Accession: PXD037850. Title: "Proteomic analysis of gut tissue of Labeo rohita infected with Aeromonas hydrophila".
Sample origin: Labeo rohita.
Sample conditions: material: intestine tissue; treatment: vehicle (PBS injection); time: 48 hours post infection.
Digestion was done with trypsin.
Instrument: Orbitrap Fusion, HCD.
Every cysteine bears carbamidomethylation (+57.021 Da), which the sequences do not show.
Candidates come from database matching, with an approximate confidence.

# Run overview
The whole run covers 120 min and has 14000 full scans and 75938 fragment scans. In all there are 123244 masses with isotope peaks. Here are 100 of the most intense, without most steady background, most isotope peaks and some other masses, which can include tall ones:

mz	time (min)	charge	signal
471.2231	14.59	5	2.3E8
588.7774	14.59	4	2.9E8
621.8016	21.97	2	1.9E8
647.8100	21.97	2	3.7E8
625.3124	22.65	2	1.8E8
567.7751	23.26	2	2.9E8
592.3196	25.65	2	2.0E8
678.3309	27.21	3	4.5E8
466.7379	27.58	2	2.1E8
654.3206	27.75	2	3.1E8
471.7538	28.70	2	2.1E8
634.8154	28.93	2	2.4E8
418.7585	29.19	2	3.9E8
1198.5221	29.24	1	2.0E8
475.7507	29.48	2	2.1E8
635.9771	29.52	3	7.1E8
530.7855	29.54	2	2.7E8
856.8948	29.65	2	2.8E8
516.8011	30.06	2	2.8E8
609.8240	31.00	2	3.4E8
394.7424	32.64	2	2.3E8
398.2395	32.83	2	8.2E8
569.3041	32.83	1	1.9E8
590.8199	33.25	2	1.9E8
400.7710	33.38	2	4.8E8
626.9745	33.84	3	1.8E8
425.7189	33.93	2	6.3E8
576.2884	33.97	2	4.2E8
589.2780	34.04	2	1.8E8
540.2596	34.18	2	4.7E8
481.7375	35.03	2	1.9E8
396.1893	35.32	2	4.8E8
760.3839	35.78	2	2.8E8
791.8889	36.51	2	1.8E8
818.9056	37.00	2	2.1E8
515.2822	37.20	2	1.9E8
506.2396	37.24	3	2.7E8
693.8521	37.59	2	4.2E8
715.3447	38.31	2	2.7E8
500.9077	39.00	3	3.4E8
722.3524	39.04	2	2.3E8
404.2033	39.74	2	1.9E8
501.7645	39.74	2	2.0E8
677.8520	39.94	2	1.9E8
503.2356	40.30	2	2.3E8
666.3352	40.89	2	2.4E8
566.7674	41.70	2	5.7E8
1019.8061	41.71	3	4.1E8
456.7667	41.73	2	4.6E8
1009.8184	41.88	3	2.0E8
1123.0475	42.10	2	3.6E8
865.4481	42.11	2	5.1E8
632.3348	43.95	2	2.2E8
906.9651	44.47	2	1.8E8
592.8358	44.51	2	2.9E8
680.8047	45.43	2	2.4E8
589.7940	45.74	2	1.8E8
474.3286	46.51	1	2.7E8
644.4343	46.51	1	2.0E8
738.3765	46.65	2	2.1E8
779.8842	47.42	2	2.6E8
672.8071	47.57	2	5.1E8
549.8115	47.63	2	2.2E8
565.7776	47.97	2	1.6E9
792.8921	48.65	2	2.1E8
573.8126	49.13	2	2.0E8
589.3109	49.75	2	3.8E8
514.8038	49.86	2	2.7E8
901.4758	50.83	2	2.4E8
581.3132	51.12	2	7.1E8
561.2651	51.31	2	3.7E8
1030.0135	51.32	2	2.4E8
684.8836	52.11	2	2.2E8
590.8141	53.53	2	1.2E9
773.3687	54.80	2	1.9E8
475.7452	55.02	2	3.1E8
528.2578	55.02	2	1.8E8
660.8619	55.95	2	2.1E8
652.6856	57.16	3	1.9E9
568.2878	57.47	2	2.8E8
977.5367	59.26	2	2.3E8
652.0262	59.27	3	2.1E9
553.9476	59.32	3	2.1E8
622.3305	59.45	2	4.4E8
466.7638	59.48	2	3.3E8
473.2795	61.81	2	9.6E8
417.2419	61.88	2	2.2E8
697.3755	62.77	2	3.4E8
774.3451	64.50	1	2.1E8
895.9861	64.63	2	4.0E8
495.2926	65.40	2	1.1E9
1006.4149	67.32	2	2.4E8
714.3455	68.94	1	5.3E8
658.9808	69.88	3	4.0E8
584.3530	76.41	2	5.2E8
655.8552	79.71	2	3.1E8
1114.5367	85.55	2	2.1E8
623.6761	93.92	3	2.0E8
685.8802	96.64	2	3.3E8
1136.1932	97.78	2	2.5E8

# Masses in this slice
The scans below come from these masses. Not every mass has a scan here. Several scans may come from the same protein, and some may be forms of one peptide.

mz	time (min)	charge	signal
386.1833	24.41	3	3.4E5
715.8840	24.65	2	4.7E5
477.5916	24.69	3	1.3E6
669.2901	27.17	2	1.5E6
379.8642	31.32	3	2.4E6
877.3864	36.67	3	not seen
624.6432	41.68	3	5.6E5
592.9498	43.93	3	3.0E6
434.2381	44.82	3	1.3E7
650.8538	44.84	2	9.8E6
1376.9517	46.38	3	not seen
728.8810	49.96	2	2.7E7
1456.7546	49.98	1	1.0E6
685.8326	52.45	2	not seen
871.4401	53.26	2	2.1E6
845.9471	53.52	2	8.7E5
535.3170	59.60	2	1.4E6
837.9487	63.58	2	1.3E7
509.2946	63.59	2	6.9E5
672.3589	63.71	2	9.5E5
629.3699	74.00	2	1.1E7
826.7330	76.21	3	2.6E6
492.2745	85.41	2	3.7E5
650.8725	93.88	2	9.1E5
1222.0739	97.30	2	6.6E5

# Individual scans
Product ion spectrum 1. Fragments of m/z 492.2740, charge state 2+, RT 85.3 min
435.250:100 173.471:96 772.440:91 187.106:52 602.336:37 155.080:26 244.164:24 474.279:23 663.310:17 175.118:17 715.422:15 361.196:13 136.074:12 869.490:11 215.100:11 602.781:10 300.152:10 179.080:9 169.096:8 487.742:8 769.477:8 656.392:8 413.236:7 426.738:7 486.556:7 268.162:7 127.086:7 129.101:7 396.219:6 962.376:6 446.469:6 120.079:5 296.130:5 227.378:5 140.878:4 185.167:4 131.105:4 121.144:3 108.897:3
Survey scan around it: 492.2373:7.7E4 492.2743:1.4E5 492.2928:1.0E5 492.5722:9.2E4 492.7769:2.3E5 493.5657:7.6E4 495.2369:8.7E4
Top hit: not identified

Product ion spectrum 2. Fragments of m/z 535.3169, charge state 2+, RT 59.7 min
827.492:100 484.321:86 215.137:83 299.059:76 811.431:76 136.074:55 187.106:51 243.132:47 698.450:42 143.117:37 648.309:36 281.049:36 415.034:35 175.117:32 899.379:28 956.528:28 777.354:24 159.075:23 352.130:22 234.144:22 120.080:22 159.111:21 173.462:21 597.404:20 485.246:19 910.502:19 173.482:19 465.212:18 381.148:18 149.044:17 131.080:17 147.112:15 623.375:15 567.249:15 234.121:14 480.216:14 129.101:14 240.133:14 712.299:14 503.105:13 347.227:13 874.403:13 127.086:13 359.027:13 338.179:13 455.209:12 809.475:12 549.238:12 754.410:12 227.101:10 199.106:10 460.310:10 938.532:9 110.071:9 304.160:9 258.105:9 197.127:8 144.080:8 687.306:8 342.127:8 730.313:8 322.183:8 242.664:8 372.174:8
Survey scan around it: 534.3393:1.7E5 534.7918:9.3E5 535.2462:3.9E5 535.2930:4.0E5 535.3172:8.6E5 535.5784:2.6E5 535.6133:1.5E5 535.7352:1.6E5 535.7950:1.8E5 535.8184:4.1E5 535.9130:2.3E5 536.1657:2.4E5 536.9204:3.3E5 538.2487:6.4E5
Top hit: LEETLPVIR (0.99)
Protein: Bestrophin-2-like protein (ASNA1, A0A498LUM0)
Annotation: 175.117 = y1 +R, 484.321 = y4 +PVI, 242.664 = y4++, 597.404 = y5 +L, 698.450 = y6 +T, 827.492 = y7 +E, 956.528 = y8 +E, 243.132 = b2 +LE, 372.174 = b3 +E, 809.475 = y7-H2O, 455.209 = b4-H2O, 215.137 = a2

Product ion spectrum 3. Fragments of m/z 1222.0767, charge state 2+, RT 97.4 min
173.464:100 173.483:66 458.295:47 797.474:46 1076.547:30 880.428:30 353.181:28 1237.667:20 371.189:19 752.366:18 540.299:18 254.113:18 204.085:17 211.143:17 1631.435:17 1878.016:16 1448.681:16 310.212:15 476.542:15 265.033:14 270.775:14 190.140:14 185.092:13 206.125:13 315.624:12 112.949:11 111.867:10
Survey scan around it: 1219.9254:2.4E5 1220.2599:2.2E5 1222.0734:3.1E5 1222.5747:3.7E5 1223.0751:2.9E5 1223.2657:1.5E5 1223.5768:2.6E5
Top hit: [Acetyl]-AASVEDEFEDAPDVEPLEPTLK (0.60)
Protein: Bestrophin-2-like protein (ASNA1, A0A498LUM0), if the peptide is right
Annotation: 458.295 = y4, 797.474 = y7 +PLE, 1237.667 = y11, 185.092 = b2 +[Acetyl]-AA, 371.189 = b4 +SV, 254.113 = b3-H2O, 353.181 = b4-H2O

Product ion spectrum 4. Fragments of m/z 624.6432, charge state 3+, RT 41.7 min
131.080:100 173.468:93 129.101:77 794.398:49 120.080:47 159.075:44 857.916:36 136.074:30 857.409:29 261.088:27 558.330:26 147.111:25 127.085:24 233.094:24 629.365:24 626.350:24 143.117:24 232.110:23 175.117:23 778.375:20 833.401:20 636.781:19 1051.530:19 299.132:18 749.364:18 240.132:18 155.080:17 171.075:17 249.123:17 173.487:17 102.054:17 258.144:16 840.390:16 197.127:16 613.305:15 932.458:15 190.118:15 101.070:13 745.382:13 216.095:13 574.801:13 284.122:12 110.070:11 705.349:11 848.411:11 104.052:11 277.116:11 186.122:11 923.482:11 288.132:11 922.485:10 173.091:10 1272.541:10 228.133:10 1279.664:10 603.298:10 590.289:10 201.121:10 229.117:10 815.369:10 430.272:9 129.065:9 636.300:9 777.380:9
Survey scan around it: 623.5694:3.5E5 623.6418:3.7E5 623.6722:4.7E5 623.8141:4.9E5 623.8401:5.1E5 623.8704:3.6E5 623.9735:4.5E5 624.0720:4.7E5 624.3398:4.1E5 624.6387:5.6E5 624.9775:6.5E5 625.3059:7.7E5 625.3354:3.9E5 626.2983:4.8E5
Top hit: SAGTFEEVEKPSTAYQK (0.90)
Protein: Src substrate cortactin (H4Q32_014141, A0ABQ8LT24)
Annotation: 147.111 = y1 +K, 794.398 = y7, 922.485 = y8 +K, 1051.530 = y9 +E, 778.375 = y13++, 857.409 = y15++ +GT, 159.075 = b2 +SA, 216.095 = b3 +G, 129.101 = y1-H2O, 258.144 = y2-NH3, 777.380 = y7-NH3, 848.411 = y15-H2O++, 299.132 = b4-H2O, 131.080 = a2, 101.070 = immonium Q, 102.054 = immonium E, 120.080 = immonium F, 136.074 = immonium Y, 857.916 = y15++ isotope, 923.482 = y8 isotope

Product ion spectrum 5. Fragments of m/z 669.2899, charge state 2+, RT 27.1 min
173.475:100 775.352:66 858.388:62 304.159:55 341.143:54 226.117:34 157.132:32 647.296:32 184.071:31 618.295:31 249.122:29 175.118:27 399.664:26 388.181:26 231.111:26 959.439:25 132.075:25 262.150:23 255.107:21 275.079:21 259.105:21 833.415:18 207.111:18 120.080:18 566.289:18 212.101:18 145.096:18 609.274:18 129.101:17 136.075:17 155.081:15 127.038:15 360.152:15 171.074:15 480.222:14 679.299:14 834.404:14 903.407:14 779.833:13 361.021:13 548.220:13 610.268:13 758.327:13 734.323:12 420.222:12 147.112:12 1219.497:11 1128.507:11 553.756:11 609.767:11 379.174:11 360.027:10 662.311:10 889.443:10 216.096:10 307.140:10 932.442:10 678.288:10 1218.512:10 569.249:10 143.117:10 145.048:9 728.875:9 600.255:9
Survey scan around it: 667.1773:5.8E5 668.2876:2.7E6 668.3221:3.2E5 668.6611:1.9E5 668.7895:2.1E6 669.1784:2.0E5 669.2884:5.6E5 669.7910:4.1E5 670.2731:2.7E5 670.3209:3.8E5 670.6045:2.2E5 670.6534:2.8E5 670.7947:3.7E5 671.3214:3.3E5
Top hit: unidentified

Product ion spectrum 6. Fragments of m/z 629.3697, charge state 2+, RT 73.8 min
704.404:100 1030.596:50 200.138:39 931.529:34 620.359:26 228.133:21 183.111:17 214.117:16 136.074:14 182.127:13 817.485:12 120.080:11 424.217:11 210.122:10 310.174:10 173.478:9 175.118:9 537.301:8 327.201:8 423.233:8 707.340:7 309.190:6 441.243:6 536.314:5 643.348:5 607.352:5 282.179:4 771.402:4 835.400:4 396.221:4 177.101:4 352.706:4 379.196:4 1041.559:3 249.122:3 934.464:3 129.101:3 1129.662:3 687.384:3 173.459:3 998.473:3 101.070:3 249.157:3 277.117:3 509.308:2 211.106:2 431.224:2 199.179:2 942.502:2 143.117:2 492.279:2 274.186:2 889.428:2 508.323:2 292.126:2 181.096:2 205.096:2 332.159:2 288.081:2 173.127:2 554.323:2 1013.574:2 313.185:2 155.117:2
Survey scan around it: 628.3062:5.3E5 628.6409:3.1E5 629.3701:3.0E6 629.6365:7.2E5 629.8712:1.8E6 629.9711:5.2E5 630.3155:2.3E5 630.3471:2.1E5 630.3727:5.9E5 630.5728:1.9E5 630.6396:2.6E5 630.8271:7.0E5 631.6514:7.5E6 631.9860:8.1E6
Top hit: QVVNIPSFVVR (0.99)
Protein: Small ribosomal subunit protein uS4 (ROHU_016796, A0A498NIR7)
Annotation: 175.118 = y1 +R, 274.186 = y2 +V, 607.352 = y5 +SFV, 704.404 = y6 +P, 352.706 = y6++, 817.485 = y7 +I, 931.529 = y8 +N, 1030.596 = y9 +V, 1129.662 = y10 +V, 228.133 = b2 +QV, 327.201 = b3 +V, 441.243 = b4 +N, 554.323 = b5 +I, 687.384 = y6-NH3, 1013.574 = y9-NH3, 210.122 = b2-H2O, 211.106 = b2-NH3, 309.190 = b3-H2O, 310.174 = b3-NH3, 423.233 = b4-H2O, 424.217 = b4-NH3, 536.314 = b5-H2O, 537.301 = b5-NH3, 101.070 = a1, 200.138 = a2, 620.359 = prec-H2O++, 214.117 = internal-VN, 313.185 = internal-VVN, 332.159 = internal-PSF, 431.224 = internal-PSFV, 120.080 = immonium F

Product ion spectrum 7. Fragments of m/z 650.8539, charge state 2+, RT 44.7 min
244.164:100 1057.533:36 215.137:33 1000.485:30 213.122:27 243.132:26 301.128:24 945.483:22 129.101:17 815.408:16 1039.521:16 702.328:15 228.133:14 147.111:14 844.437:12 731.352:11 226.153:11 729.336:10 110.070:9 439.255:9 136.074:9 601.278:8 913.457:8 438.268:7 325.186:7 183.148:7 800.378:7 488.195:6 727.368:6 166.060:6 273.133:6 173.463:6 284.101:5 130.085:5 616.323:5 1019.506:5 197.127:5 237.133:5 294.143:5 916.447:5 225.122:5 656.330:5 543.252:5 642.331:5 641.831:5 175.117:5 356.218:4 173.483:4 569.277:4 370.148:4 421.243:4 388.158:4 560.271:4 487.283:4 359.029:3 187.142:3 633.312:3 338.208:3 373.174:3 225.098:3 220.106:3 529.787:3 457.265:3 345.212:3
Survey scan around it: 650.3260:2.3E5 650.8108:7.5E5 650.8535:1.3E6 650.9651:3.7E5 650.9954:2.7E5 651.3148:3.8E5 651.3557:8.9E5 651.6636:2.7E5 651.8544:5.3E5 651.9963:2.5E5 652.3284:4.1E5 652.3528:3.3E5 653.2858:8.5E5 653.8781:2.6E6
Top hit: ELLTLDEKDPK (0.99)
Protein: Small ribosomal subunit protein uS4 (ROHU_016796, A0A498NIR7)
Annotation: 147.111 = y1 +K, 244.164 = y2 +P, 487.283 = y4 +KD, 616.323 = y5 +E, 731.352 = y6 +D, 844.437 = y7 +L, 945.483 = y8 +T, 529.787 = y9++ +L, 243.132 = b2 +EL, 356.218 = b3 +L, 457.265 = b4 +T, 1057.533 = b9, 129.101 = y1-H2O, 130.085 = y1-NH3, 226.153 = y2-H2O, 225.122 = b2-H2O, 338.208 = b3-H2O, 439.255 = b4-H2O, 1039.521 = b9-H2O, 569.277 = b10-NH3++, 215.137 = a2, 642.331 = prec-NH3++, 488.195 = internal-DEKD

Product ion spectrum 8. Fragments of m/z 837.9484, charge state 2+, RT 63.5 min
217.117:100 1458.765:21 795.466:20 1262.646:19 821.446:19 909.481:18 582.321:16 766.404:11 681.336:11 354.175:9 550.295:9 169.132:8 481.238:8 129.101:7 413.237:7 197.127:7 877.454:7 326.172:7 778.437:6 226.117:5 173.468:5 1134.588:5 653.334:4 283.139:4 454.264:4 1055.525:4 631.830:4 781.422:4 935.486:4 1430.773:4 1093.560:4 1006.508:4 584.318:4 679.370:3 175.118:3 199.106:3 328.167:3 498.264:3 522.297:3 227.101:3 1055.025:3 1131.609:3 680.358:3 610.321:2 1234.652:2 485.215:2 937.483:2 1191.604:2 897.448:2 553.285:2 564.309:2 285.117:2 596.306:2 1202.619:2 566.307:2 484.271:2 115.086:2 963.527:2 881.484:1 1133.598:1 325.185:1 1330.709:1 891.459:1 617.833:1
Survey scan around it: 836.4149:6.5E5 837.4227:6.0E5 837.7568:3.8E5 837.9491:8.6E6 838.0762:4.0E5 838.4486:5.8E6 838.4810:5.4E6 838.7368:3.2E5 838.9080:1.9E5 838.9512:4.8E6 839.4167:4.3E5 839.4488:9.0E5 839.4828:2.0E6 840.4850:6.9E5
Top hit: GAKPEVPVMPQGAPVPT (0.99)
Protein: DNA-(apurinic or apyrimidinic site) lyase (ROHU_014295, A0A498NTE0)
Annotation: 217.117 = y2 +PT, 413.237 = y4 +PV, 484.271 = y5 +A, 766.404 = y8 +PQG, 897.448 = y9 +M, 1093.560 = y11 +PV, 582.321 = b6, 679.370 = b7 +P, 778.437 = b8 +V, 909.481 = b9 +M, 1134.588 = b11 +PQ, 1191.604 = b12 +G, 596.306 = b12++, 1262.646 = b13 +A, 631.830 = b13++, 680.358 = b14++ +P, 1458.765 = b15 +V, 199.106 = y2-H2O, 564.309 = b6-H2O, 891.459 = b9-H2O, 881.484 = a9, 1234.652 = a13, 1430.773 = a15, 169.132 = internal-VP-CO, 197.127 = internal-VP, 226.117 = internal-PQ, 227.101 = internal-PE, 283.139 = internal-PQG, 325.185 = internal-GAPV, 328.167 = internal-PVM, 354.175 = internal-PQGA, 454.264 = internal-KPEV, 550.295 = internal-PQGAPV

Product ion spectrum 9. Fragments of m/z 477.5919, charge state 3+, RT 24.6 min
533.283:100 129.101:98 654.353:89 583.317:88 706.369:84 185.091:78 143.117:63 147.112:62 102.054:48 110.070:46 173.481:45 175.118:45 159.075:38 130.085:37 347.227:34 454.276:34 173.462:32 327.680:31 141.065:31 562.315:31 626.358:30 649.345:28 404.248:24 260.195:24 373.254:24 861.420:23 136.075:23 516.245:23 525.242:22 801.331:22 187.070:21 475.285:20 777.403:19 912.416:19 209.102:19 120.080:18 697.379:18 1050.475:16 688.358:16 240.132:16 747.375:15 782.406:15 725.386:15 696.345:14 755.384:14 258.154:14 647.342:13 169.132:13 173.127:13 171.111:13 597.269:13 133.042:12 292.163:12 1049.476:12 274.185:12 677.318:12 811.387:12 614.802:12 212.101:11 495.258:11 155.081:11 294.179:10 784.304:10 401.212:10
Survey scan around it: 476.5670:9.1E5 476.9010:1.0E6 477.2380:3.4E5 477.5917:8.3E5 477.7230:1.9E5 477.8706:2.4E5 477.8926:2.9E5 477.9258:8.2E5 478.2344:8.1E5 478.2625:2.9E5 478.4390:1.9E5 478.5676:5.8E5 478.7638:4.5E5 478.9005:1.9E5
Top hit: TRPVEAAGSSAGSIK (0.99)
Protein: Src substrate cortactin (H4Q32_014141, A0ABQ8LT24)
Annotation: 147.112 = y1 +K, 260.195 = y2 +I, 347.227 = y3 +S, 404.248 = y4 +G, 475.285 = y5 +A, 562.315 = y6 +S, 649.345 = y7 +S, 706.369 = y8 +G, 777.403 = y9 +A, 258.154 = b2 +TR, 454.276 = b4 +PV, 583.317 = b5 +E, 292.163 = b5++, 654.353 = b6 +A, 327.680 = b6++, 725.386 = b7 +A, 782.406 = b8 +G, 129.101 = y1-H2O, 130.085 = y1-NH3, 688.358 = y8-H2O, 626.358 = a6, 102.054 = immonium E

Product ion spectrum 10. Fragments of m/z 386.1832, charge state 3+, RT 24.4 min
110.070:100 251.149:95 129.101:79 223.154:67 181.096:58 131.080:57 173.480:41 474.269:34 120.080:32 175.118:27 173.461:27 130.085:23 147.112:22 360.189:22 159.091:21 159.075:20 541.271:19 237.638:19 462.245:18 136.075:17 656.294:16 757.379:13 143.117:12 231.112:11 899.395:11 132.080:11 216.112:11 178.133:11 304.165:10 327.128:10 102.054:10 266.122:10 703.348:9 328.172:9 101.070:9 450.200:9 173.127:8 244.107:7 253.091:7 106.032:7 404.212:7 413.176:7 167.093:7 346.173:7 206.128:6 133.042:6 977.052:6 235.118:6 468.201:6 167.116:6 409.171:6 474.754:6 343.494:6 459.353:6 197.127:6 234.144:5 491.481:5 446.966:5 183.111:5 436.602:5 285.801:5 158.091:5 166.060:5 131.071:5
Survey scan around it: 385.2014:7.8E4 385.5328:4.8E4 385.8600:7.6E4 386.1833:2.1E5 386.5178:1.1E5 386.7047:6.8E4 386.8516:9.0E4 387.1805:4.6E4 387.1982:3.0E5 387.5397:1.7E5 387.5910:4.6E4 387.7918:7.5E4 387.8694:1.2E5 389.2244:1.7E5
Top hit: SAVGWDHQEK (0.90)
Protein: Src substrate cortactin (H4Q32_014141, A0ABQ8LT24)
Annotation: 147.112 = y1 +K, 404.212 = y3 +QE, 541.271 = y4 +H, 656.294 = y5 +D, 899.395 = y7 +GW, 450.200 = y7++, 159.075 = b2 +SA, 129.101 = y1-H2O, 130.085 = y1-NH3, 413.176 = y6-NH3++, 131.080 = a2, 101.070 = immonium Q, 102.054 = immonium E, 110.070 = immonium H, 159.091 = immonium W

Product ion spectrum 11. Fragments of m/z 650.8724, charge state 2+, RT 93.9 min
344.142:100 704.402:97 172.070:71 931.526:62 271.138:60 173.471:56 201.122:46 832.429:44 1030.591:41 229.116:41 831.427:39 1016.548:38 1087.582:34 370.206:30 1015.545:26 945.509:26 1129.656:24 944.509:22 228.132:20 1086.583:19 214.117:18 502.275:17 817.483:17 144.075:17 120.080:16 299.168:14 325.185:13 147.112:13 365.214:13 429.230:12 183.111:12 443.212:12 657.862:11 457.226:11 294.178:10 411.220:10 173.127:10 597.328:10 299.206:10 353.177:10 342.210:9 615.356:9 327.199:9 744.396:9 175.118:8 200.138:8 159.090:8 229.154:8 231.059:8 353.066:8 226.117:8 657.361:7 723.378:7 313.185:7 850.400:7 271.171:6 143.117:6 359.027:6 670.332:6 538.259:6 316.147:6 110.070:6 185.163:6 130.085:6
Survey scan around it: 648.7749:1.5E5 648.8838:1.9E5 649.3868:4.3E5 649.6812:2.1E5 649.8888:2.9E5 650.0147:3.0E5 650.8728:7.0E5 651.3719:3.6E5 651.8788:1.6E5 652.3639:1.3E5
Relative to scan 6, the neutral mass is about 43.01 Da heavier. The peaks in common include that scan's y1, y6, y7, y8, y9 and y10. Moved by the same mass: scan 6's b2 to 271.138, b3 to 370.206, b5 to 597.328.
Top hit: [Carbamyl]-QVVNIPSFVVR (0.90)
Protein: Small ribosomal subunit protein uS4 (ROHU_016796, A0A498NIR7)
Annotation: 175.118 = y1 +R, 704.402 = y6, 817.483 = y7 +I, 931.526 = y8 +N, 1030.591 = y9 +V, 1129.656 = y10 +V, 172.070 = b1 +[Carbamyl]-Q, 271.138 = b2 +V, 370.206 = b3 +V, 597.328 = b5 +NI, 353.177 = b3-NH3, 144.075 = a1, 342.210 = a3, 313.185 = internal-VVN, 325.185 = internal-NIP, 327.199 = internal-VNI, 120.080 = immonium F

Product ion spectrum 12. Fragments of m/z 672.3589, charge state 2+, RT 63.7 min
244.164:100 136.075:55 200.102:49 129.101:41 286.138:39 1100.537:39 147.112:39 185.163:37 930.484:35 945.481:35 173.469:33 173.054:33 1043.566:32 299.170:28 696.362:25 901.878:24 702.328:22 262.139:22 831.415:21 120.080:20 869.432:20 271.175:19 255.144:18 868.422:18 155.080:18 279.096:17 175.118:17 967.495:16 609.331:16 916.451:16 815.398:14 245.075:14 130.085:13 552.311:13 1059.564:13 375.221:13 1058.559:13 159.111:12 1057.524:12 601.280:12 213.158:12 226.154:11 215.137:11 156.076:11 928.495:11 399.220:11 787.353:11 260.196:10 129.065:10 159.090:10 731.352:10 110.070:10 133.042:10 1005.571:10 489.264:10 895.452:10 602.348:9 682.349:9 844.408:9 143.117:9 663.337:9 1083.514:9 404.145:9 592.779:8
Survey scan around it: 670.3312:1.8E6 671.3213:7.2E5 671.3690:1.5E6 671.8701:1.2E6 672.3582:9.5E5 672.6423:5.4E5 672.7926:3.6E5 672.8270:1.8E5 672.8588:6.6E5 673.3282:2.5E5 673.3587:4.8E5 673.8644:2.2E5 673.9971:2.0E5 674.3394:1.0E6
Against scan 7, the neutral mass is about 43.01 Da heavier. Shared peaks include that scan's y1, y2, y6 and y8. Moved by the same mass: scan 7's b2 to 286.138, b3 to 399.220, b9 to 1100.537.
Top hit: [Carbamyl]-ELLTLDEKDPK (0.85)
Protein: Small ribosomal subunit protein uS4 (ROHU_016796, A0A498NIR7)
Annotation: 147.112 = y1 +K, 244.164 = y2 +P, 731.352 = y6, 945.481 = y8 +TL, 1058.559 = y9 +L, 173.054 = b1 +[Carbamyl]-E, 286.138 = b2 +L, 399.220 = b3 +L, 1100.537 = b9, 129.101 = y1-H2O, 130.085 = y1-NH3, 226.154 = y2-H2O, 967.495 = b8-H2O, 1083.514 = b9-NH3, 1059.564 = y9 isotope

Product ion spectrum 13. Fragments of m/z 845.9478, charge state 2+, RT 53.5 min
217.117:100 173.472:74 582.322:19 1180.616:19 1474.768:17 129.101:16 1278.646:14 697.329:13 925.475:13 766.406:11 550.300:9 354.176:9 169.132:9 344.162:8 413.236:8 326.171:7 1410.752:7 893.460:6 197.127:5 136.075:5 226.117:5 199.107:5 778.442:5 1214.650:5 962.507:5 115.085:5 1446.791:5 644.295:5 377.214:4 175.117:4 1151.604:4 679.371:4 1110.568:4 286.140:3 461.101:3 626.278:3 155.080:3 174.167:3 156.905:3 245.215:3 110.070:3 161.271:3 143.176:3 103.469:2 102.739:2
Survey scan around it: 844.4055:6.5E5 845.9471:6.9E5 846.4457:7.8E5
Compared with scan 8, this peptide measures about 16.00 Da heavier. Shared peaks include scan 8's b6, b7, b8, y2, y4 and y8. Moved by the same mass: that scan's b9 to 925.475, b13 to 1278.646, b15 to 1474.768.
Top hit: GAKPEVPVM[Oxidation]PQGAPVPT (0.85)
Protein: DNA-(apurinic or apyrimidinic site) lyase (ROHU_014295, A0A498NTE0)
Annotation: 217.117 = y2 +PT, 413.236 = y4 +PV, 766.406 = y8, 582.322 = b6, 679.371 = b7 +P, 778.442 = b8 +V, 925.475 = b9 +M[Oxidation], 1278.646 = b13, 1474.768 = b15 +PV, 199.107 = y2-H2O, 1214.650 = b13-CH4SO, 169.132 = internal-VP-CO, 197.127 = internal-VP, 226.117 = internal-PQ, 326.171 = internal-PEV, 344.162 = internal-PVM[Oxidation], 354.176 = internal-PQGA, 550.300 = internal-PQGAPV

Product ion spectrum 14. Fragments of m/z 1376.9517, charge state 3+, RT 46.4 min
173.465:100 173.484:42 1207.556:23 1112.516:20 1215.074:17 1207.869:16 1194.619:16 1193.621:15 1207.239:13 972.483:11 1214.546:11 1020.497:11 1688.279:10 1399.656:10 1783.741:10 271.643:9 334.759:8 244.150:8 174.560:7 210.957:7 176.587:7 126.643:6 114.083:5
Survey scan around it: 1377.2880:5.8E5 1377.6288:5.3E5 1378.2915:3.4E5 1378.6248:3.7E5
Top hit: no reliable match

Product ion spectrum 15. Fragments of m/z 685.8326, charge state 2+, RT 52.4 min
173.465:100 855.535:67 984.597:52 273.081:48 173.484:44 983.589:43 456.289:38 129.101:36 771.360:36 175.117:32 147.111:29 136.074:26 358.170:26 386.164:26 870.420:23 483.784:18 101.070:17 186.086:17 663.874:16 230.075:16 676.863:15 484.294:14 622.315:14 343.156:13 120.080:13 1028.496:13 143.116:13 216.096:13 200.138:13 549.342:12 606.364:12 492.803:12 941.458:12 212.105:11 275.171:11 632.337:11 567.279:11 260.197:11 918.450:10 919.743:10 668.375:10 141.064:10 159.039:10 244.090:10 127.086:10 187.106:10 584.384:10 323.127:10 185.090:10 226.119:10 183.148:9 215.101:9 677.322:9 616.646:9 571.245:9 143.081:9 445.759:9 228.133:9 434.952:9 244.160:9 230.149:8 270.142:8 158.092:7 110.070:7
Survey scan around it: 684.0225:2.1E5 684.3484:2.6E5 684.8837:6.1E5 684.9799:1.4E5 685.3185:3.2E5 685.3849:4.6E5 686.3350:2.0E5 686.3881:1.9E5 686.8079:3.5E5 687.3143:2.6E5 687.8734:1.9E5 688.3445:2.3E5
Top hit: VDQSAVGFEYAGK (0.99)
Protein: Src substrate cortactin (H4Q32_014141, A0ABQ8LT24)
Annotation: 147.111 = y1 +K, 275.171 = y3 +AG, 567.279 = y5 +EY, 771.360 = y7 +GF, 870.420 = y8 +V, 941.458 = y9 +A, 1028.496 = y10 +S, 215.101 = b2 +VD, 343.156 = b3 +Q, 129.101 = y1-H2O, 187.106 = a2, 677.322 = prec-NH3++, 101.070 = immonium Q, 120.080 = immonium F, 136.074 = immonium Y

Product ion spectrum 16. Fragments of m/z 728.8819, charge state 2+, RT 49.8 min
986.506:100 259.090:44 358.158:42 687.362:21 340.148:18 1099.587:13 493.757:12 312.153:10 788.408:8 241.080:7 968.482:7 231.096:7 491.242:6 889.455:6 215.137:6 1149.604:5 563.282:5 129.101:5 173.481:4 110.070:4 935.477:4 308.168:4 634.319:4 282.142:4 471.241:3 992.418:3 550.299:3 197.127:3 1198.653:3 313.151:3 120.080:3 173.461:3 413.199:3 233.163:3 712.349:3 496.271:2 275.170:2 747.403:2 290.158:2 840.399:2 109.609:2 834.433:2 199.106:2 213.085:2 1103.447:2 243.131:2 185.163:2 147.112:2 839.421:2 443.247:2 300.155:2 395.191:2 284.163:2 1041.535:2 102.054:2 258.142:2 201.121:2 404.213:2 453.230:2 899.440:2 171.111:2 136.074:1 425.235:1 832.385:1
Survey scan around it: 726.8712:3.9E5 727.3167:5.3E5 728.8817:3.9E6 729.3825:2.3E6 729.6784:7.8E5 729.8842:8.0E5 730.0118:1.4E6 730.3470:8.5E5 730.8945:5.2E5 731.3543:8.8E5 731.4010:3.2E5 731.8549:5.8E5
Top hit: EEVLPTTPVSEQK (0.99)
Protein: DNA-(apurinic or apyrimidinic site) lyase (ROHU_014295, A0A498NTE0)
Annotation: 147.112 = y1 +K, 275.170 = y2 +Q, 404.213 = y3 +E, 491.242 = y4 +S, 687.362 = y6 +PV, 788.408 = y7 +T, 889.455 = y8 +T, 986.506 = y9 +P, 493.757 = y9++, 1099.587 = y10 +L, 550.299 = y10++, 1198.653 = y11 +V, 259.090 = b2 +EE, 358.158 = b3 +V, 471.241 = b4 +L, 129.101 = y1-H2O, 258.142 = y2-NH3, 241.080 = b2-H2O, 340.148 = b3-H2O, 453.230 = b4-H2O, 102.054 = a1, 231.096 = a2, 443.247 = a4, 171.111 = internal-PT-CO, 197.127 = internal-PV, 199.106 = internal-PT, 282.142 = internal-PTT-H2O, 300.155 = internal-PTT, 413.199 = internal-PVSE, 496.271 = internal-PTTPV

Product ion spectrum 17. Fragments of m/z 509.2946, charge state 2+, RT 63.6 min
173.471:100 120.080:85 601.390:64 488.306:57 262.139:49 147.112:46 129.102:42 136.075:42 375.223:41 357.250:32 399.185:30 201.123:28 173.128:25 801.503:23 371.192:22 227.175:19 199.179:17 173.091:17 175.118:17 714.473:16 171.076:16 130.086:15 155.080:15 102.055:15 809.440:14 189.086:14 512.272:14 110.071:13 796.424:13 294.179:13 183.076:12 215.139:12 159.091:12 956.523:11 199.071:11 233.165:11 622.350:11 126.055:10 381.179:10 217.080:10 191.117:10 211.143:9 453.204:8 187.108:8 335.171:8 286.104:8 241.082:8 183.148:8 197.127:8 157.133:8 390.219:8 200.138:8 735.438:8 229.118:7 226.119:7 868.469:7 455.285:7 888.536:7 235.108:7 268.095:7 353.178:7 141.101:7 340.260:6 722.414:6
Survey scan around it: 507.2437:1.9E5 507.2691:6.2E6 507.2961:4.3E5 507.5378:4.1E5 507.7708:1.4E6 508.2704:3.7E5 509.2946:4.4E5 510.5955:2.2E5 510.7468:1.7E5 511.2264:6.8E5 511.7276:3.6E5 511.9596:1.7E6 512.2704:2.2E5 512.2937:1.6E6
Top hit: ESSLLLLDK (0.99)
Protein: Nuclear pore complex protein (H4Q32_021577, A0ABQ8MRV0)
Annotation: 147.112 = y1 +K, 262.139 = y2 +D, 375.223 = y3 +L, 488.306 = y4 +L, 601.390 = y5 +L, 714.473 = y6 +L, 801.503 = y7 +S, 888.536 = y8 +S, 217.080 = b2 +ES, 129.102 = y1-H2O, 130.086 = y1-NH3, 199.071 = b2-H2O, 286.104 = b3-H2O, 399.185 = b4-H2O, 512.272 = b5-H2O, 102.055 = a1, 189.086 = a2, 340.260 = internal-LLL, 455.285 = internal-LLLD

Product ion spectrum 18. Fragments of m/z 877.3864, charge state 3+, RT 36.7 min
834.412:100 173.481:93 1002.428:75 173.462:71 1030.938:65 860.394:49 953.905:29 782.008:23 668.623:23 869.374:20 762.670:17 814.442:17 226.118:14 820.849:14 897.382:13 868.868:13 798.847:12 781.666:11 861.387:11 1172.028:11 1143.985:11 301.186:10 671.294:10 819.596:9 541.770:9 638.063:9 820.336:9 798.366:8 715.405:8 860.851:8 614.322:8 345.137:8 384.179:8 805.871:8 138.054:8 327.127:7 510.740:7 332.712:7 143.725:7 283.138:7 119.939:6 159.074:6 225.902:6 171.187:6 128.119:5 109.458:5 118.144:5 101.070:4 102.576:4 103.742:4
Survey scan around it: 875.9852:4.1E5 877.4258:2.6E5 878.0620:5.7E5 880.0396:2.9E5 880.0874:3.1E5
Top hit: not identified

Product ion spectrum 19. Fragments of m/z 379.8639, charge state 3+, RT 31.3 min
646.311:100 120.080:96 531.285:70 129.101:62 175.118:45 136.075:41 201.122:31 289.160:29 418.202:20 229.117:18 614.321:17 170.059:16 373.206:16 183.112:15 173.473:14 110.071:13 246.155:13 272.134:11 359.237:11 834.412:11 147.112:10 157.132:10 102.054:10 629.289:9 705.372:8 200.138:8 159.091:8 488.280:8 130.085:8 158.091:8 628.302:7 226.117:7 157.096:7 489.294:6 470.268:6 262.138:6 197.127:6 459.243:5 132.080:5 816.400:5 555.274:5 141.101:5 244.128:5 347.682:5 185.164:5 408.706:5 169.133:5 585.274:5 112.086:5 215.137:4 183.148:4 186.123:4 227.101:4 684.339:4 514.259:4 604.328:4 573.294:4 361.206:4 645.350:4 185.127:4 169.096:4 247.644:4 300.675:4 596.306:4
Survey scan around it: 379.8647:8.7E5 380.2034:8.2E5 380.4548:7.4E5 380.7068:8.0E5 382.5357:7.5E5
Top hit: FGVETDKVDK (0.99)
Protein: Src substrate cortactin (H4Q32_014141, A0ABQ8LT24)
Annotation: 147.112 = y1 +K, 262.138 = y2 +D, 361.206 = y3 +V, 604.328 = y5 +DK, 705.372 = y6 +T, 834.412 = y7 +E, 129.101 = y1-H2O, 130.085 = y1-NH3, 244.128 = y2-H2O, 816.400 = y7-H2O, 408.706 = y7-H2O++, 102.054 = immonium E, 120.080 = immonium F

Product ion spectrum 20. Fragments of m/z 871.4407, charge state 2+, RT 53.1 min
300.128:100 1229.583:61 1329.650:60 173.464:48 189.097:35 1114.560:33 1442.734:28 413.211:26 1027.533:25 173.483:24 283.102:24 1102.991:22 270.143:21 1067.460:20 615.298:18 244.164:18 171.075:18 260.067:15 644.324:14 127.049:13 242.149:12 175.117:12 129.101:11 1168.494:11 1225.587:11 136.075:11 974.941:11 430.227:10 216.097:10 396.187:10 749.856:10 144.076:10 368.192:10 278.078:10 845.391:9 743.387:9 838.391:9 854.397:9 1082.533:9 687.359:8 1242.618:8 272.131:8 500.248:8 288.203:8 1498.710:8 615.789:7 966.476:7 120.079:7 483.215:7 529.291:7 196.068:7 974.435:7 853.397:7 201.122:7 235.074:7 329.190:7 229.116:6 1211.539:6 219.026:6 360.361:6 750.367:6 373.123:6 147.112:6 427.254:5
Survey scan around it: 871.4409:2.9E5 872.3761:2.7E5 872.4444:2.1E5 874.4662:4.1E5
Top hit: GANGLPGMLGQKGEMGPK (0.60)
Protein: Asteroid-like protein (ROHU_036463, A0A498N2V8), if the peptide is right
Annotation: 147.112 = y1 +K, 244.164 = y2 +P, 1329.650 = y13, 1442.734 = y14 +L, 300.128 = b4, 413.211 = b5 +L, 1498.710 = b16, 749.856 = b16++, 129.101 = y1-H2O, 283.102 = b4-NH3, 396.187 = b5-NH3, 272.131 = a4

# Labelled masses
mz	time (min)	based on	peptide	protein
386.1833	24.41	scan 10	SAVGWDHQEK	Src substrate cortactin (A0ABQ8LT24)
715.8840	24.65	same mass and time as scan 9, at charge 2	TRPVEAAGSSAGSIK	Src substrate cortactin (A0ABQ8LT24)
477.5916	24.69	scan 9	TRPVEAAGSSAGSIK	Src substrate cortactin (A0ABQ8LT24)
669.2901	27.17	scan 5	unassigned	-
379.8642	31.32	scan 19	FGVETDKVDK	Src substrate cortactin (A0ABQ8LT24)
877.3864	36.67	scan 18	unassigned	-
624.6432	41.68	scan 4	SAGTFEEVEKPSTAYQK	Src substrate cortactin (A0ABQ8LT24)
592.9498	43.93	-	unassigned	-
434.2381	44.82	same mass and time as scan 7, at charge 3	ELLTLDEKDPK	Small ribosomal subunit protein uS4 (A0A498NIR7)
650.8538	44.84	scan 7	ELLTLDEKDPK	Small ribosomal subunit protein uS4 (A0A498NIR7)
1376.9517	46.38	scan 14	unassigned	-
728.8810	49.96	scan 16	EEVLPTTPVSEQK	DNA-(apurinic or apyrimidinic site) lyase (A0A498NTE0)
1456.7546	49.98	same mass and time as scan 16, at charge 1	EEVLPTTPVSEQK	DNA-(apurinic or apyrimidinic site) lyase (A0A498NTE0)
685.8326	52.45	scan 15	VDQSAVGFEYAGK	Src substrate cortactin (A0ABQ8LT24)
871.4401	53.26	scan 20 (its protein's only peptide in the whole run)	GANGLPGMLGQKGEMGPK (uncertain)	Asteroid-like protein (A0A498N2V8), if the peptide is right (rests on one peptide)
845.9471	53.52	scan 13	GAKPEVPVM[Oxidation]PQGAPVPT	DNA-(apurinic or apyrimidinic site) lyase (A0A498NTE0)
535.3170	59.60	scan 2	LEETLPVIR	ASNA1
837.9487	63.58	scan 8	GAKPEVPVMPQGAPVPT	DNA-(apurinic or apyrimidinic site) lyase (A0A498NTE0)
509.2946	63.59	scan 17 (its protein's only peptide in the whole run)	ESSLLLLDK	Nuclear pore complex protein (A0ABQ8MRV0) (rests on one peptide)
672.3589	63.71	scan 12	[Carbamyl]-ELLTLDEKDPK	Small ribosomal subunit protein uS4 (A0A498NIR7)
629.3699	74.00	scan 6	QVVNIPSFVVR	Small ribosomal subunit protein uS4 (A0A498NIR7)
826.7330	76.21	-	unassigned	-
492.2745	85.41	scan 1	unassigned	-
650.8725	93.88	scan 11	[Carbamyl]-QVVNIPSFVVR	Small ribosomal subunit protein uS4 (A0A498NIR7)
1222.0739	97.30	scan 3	[Acetyl]-AASVEDEFEDAPDVEPLEPTLK (uncertain)	ASNA1, if the peptide is right

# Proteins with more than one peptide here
- Scans 4, 9, 10, 15 and 19: 5 peptides of Src substrate cortactin (H4Q32_014141, A0ABQ8LT24). These scans cover residues 146-158, 213-222, 260-269 and 297-328 of its 497 residues.
- Scans 6, 7, 11 and 12: 2 peptides of Small ribosomal subunit protein uS4 (ROHU_016796, A0A498NIR7). These scans cover residues 59-69 and 140-150 of its 194 residues.
- Scans 8, 13 and 16: 2 peptides of DNA-(apurinic or apyrimidinic site) lyase (ROHU_014295, A0A498NTE0). These scans cover residues 222-251 of its 252 residues.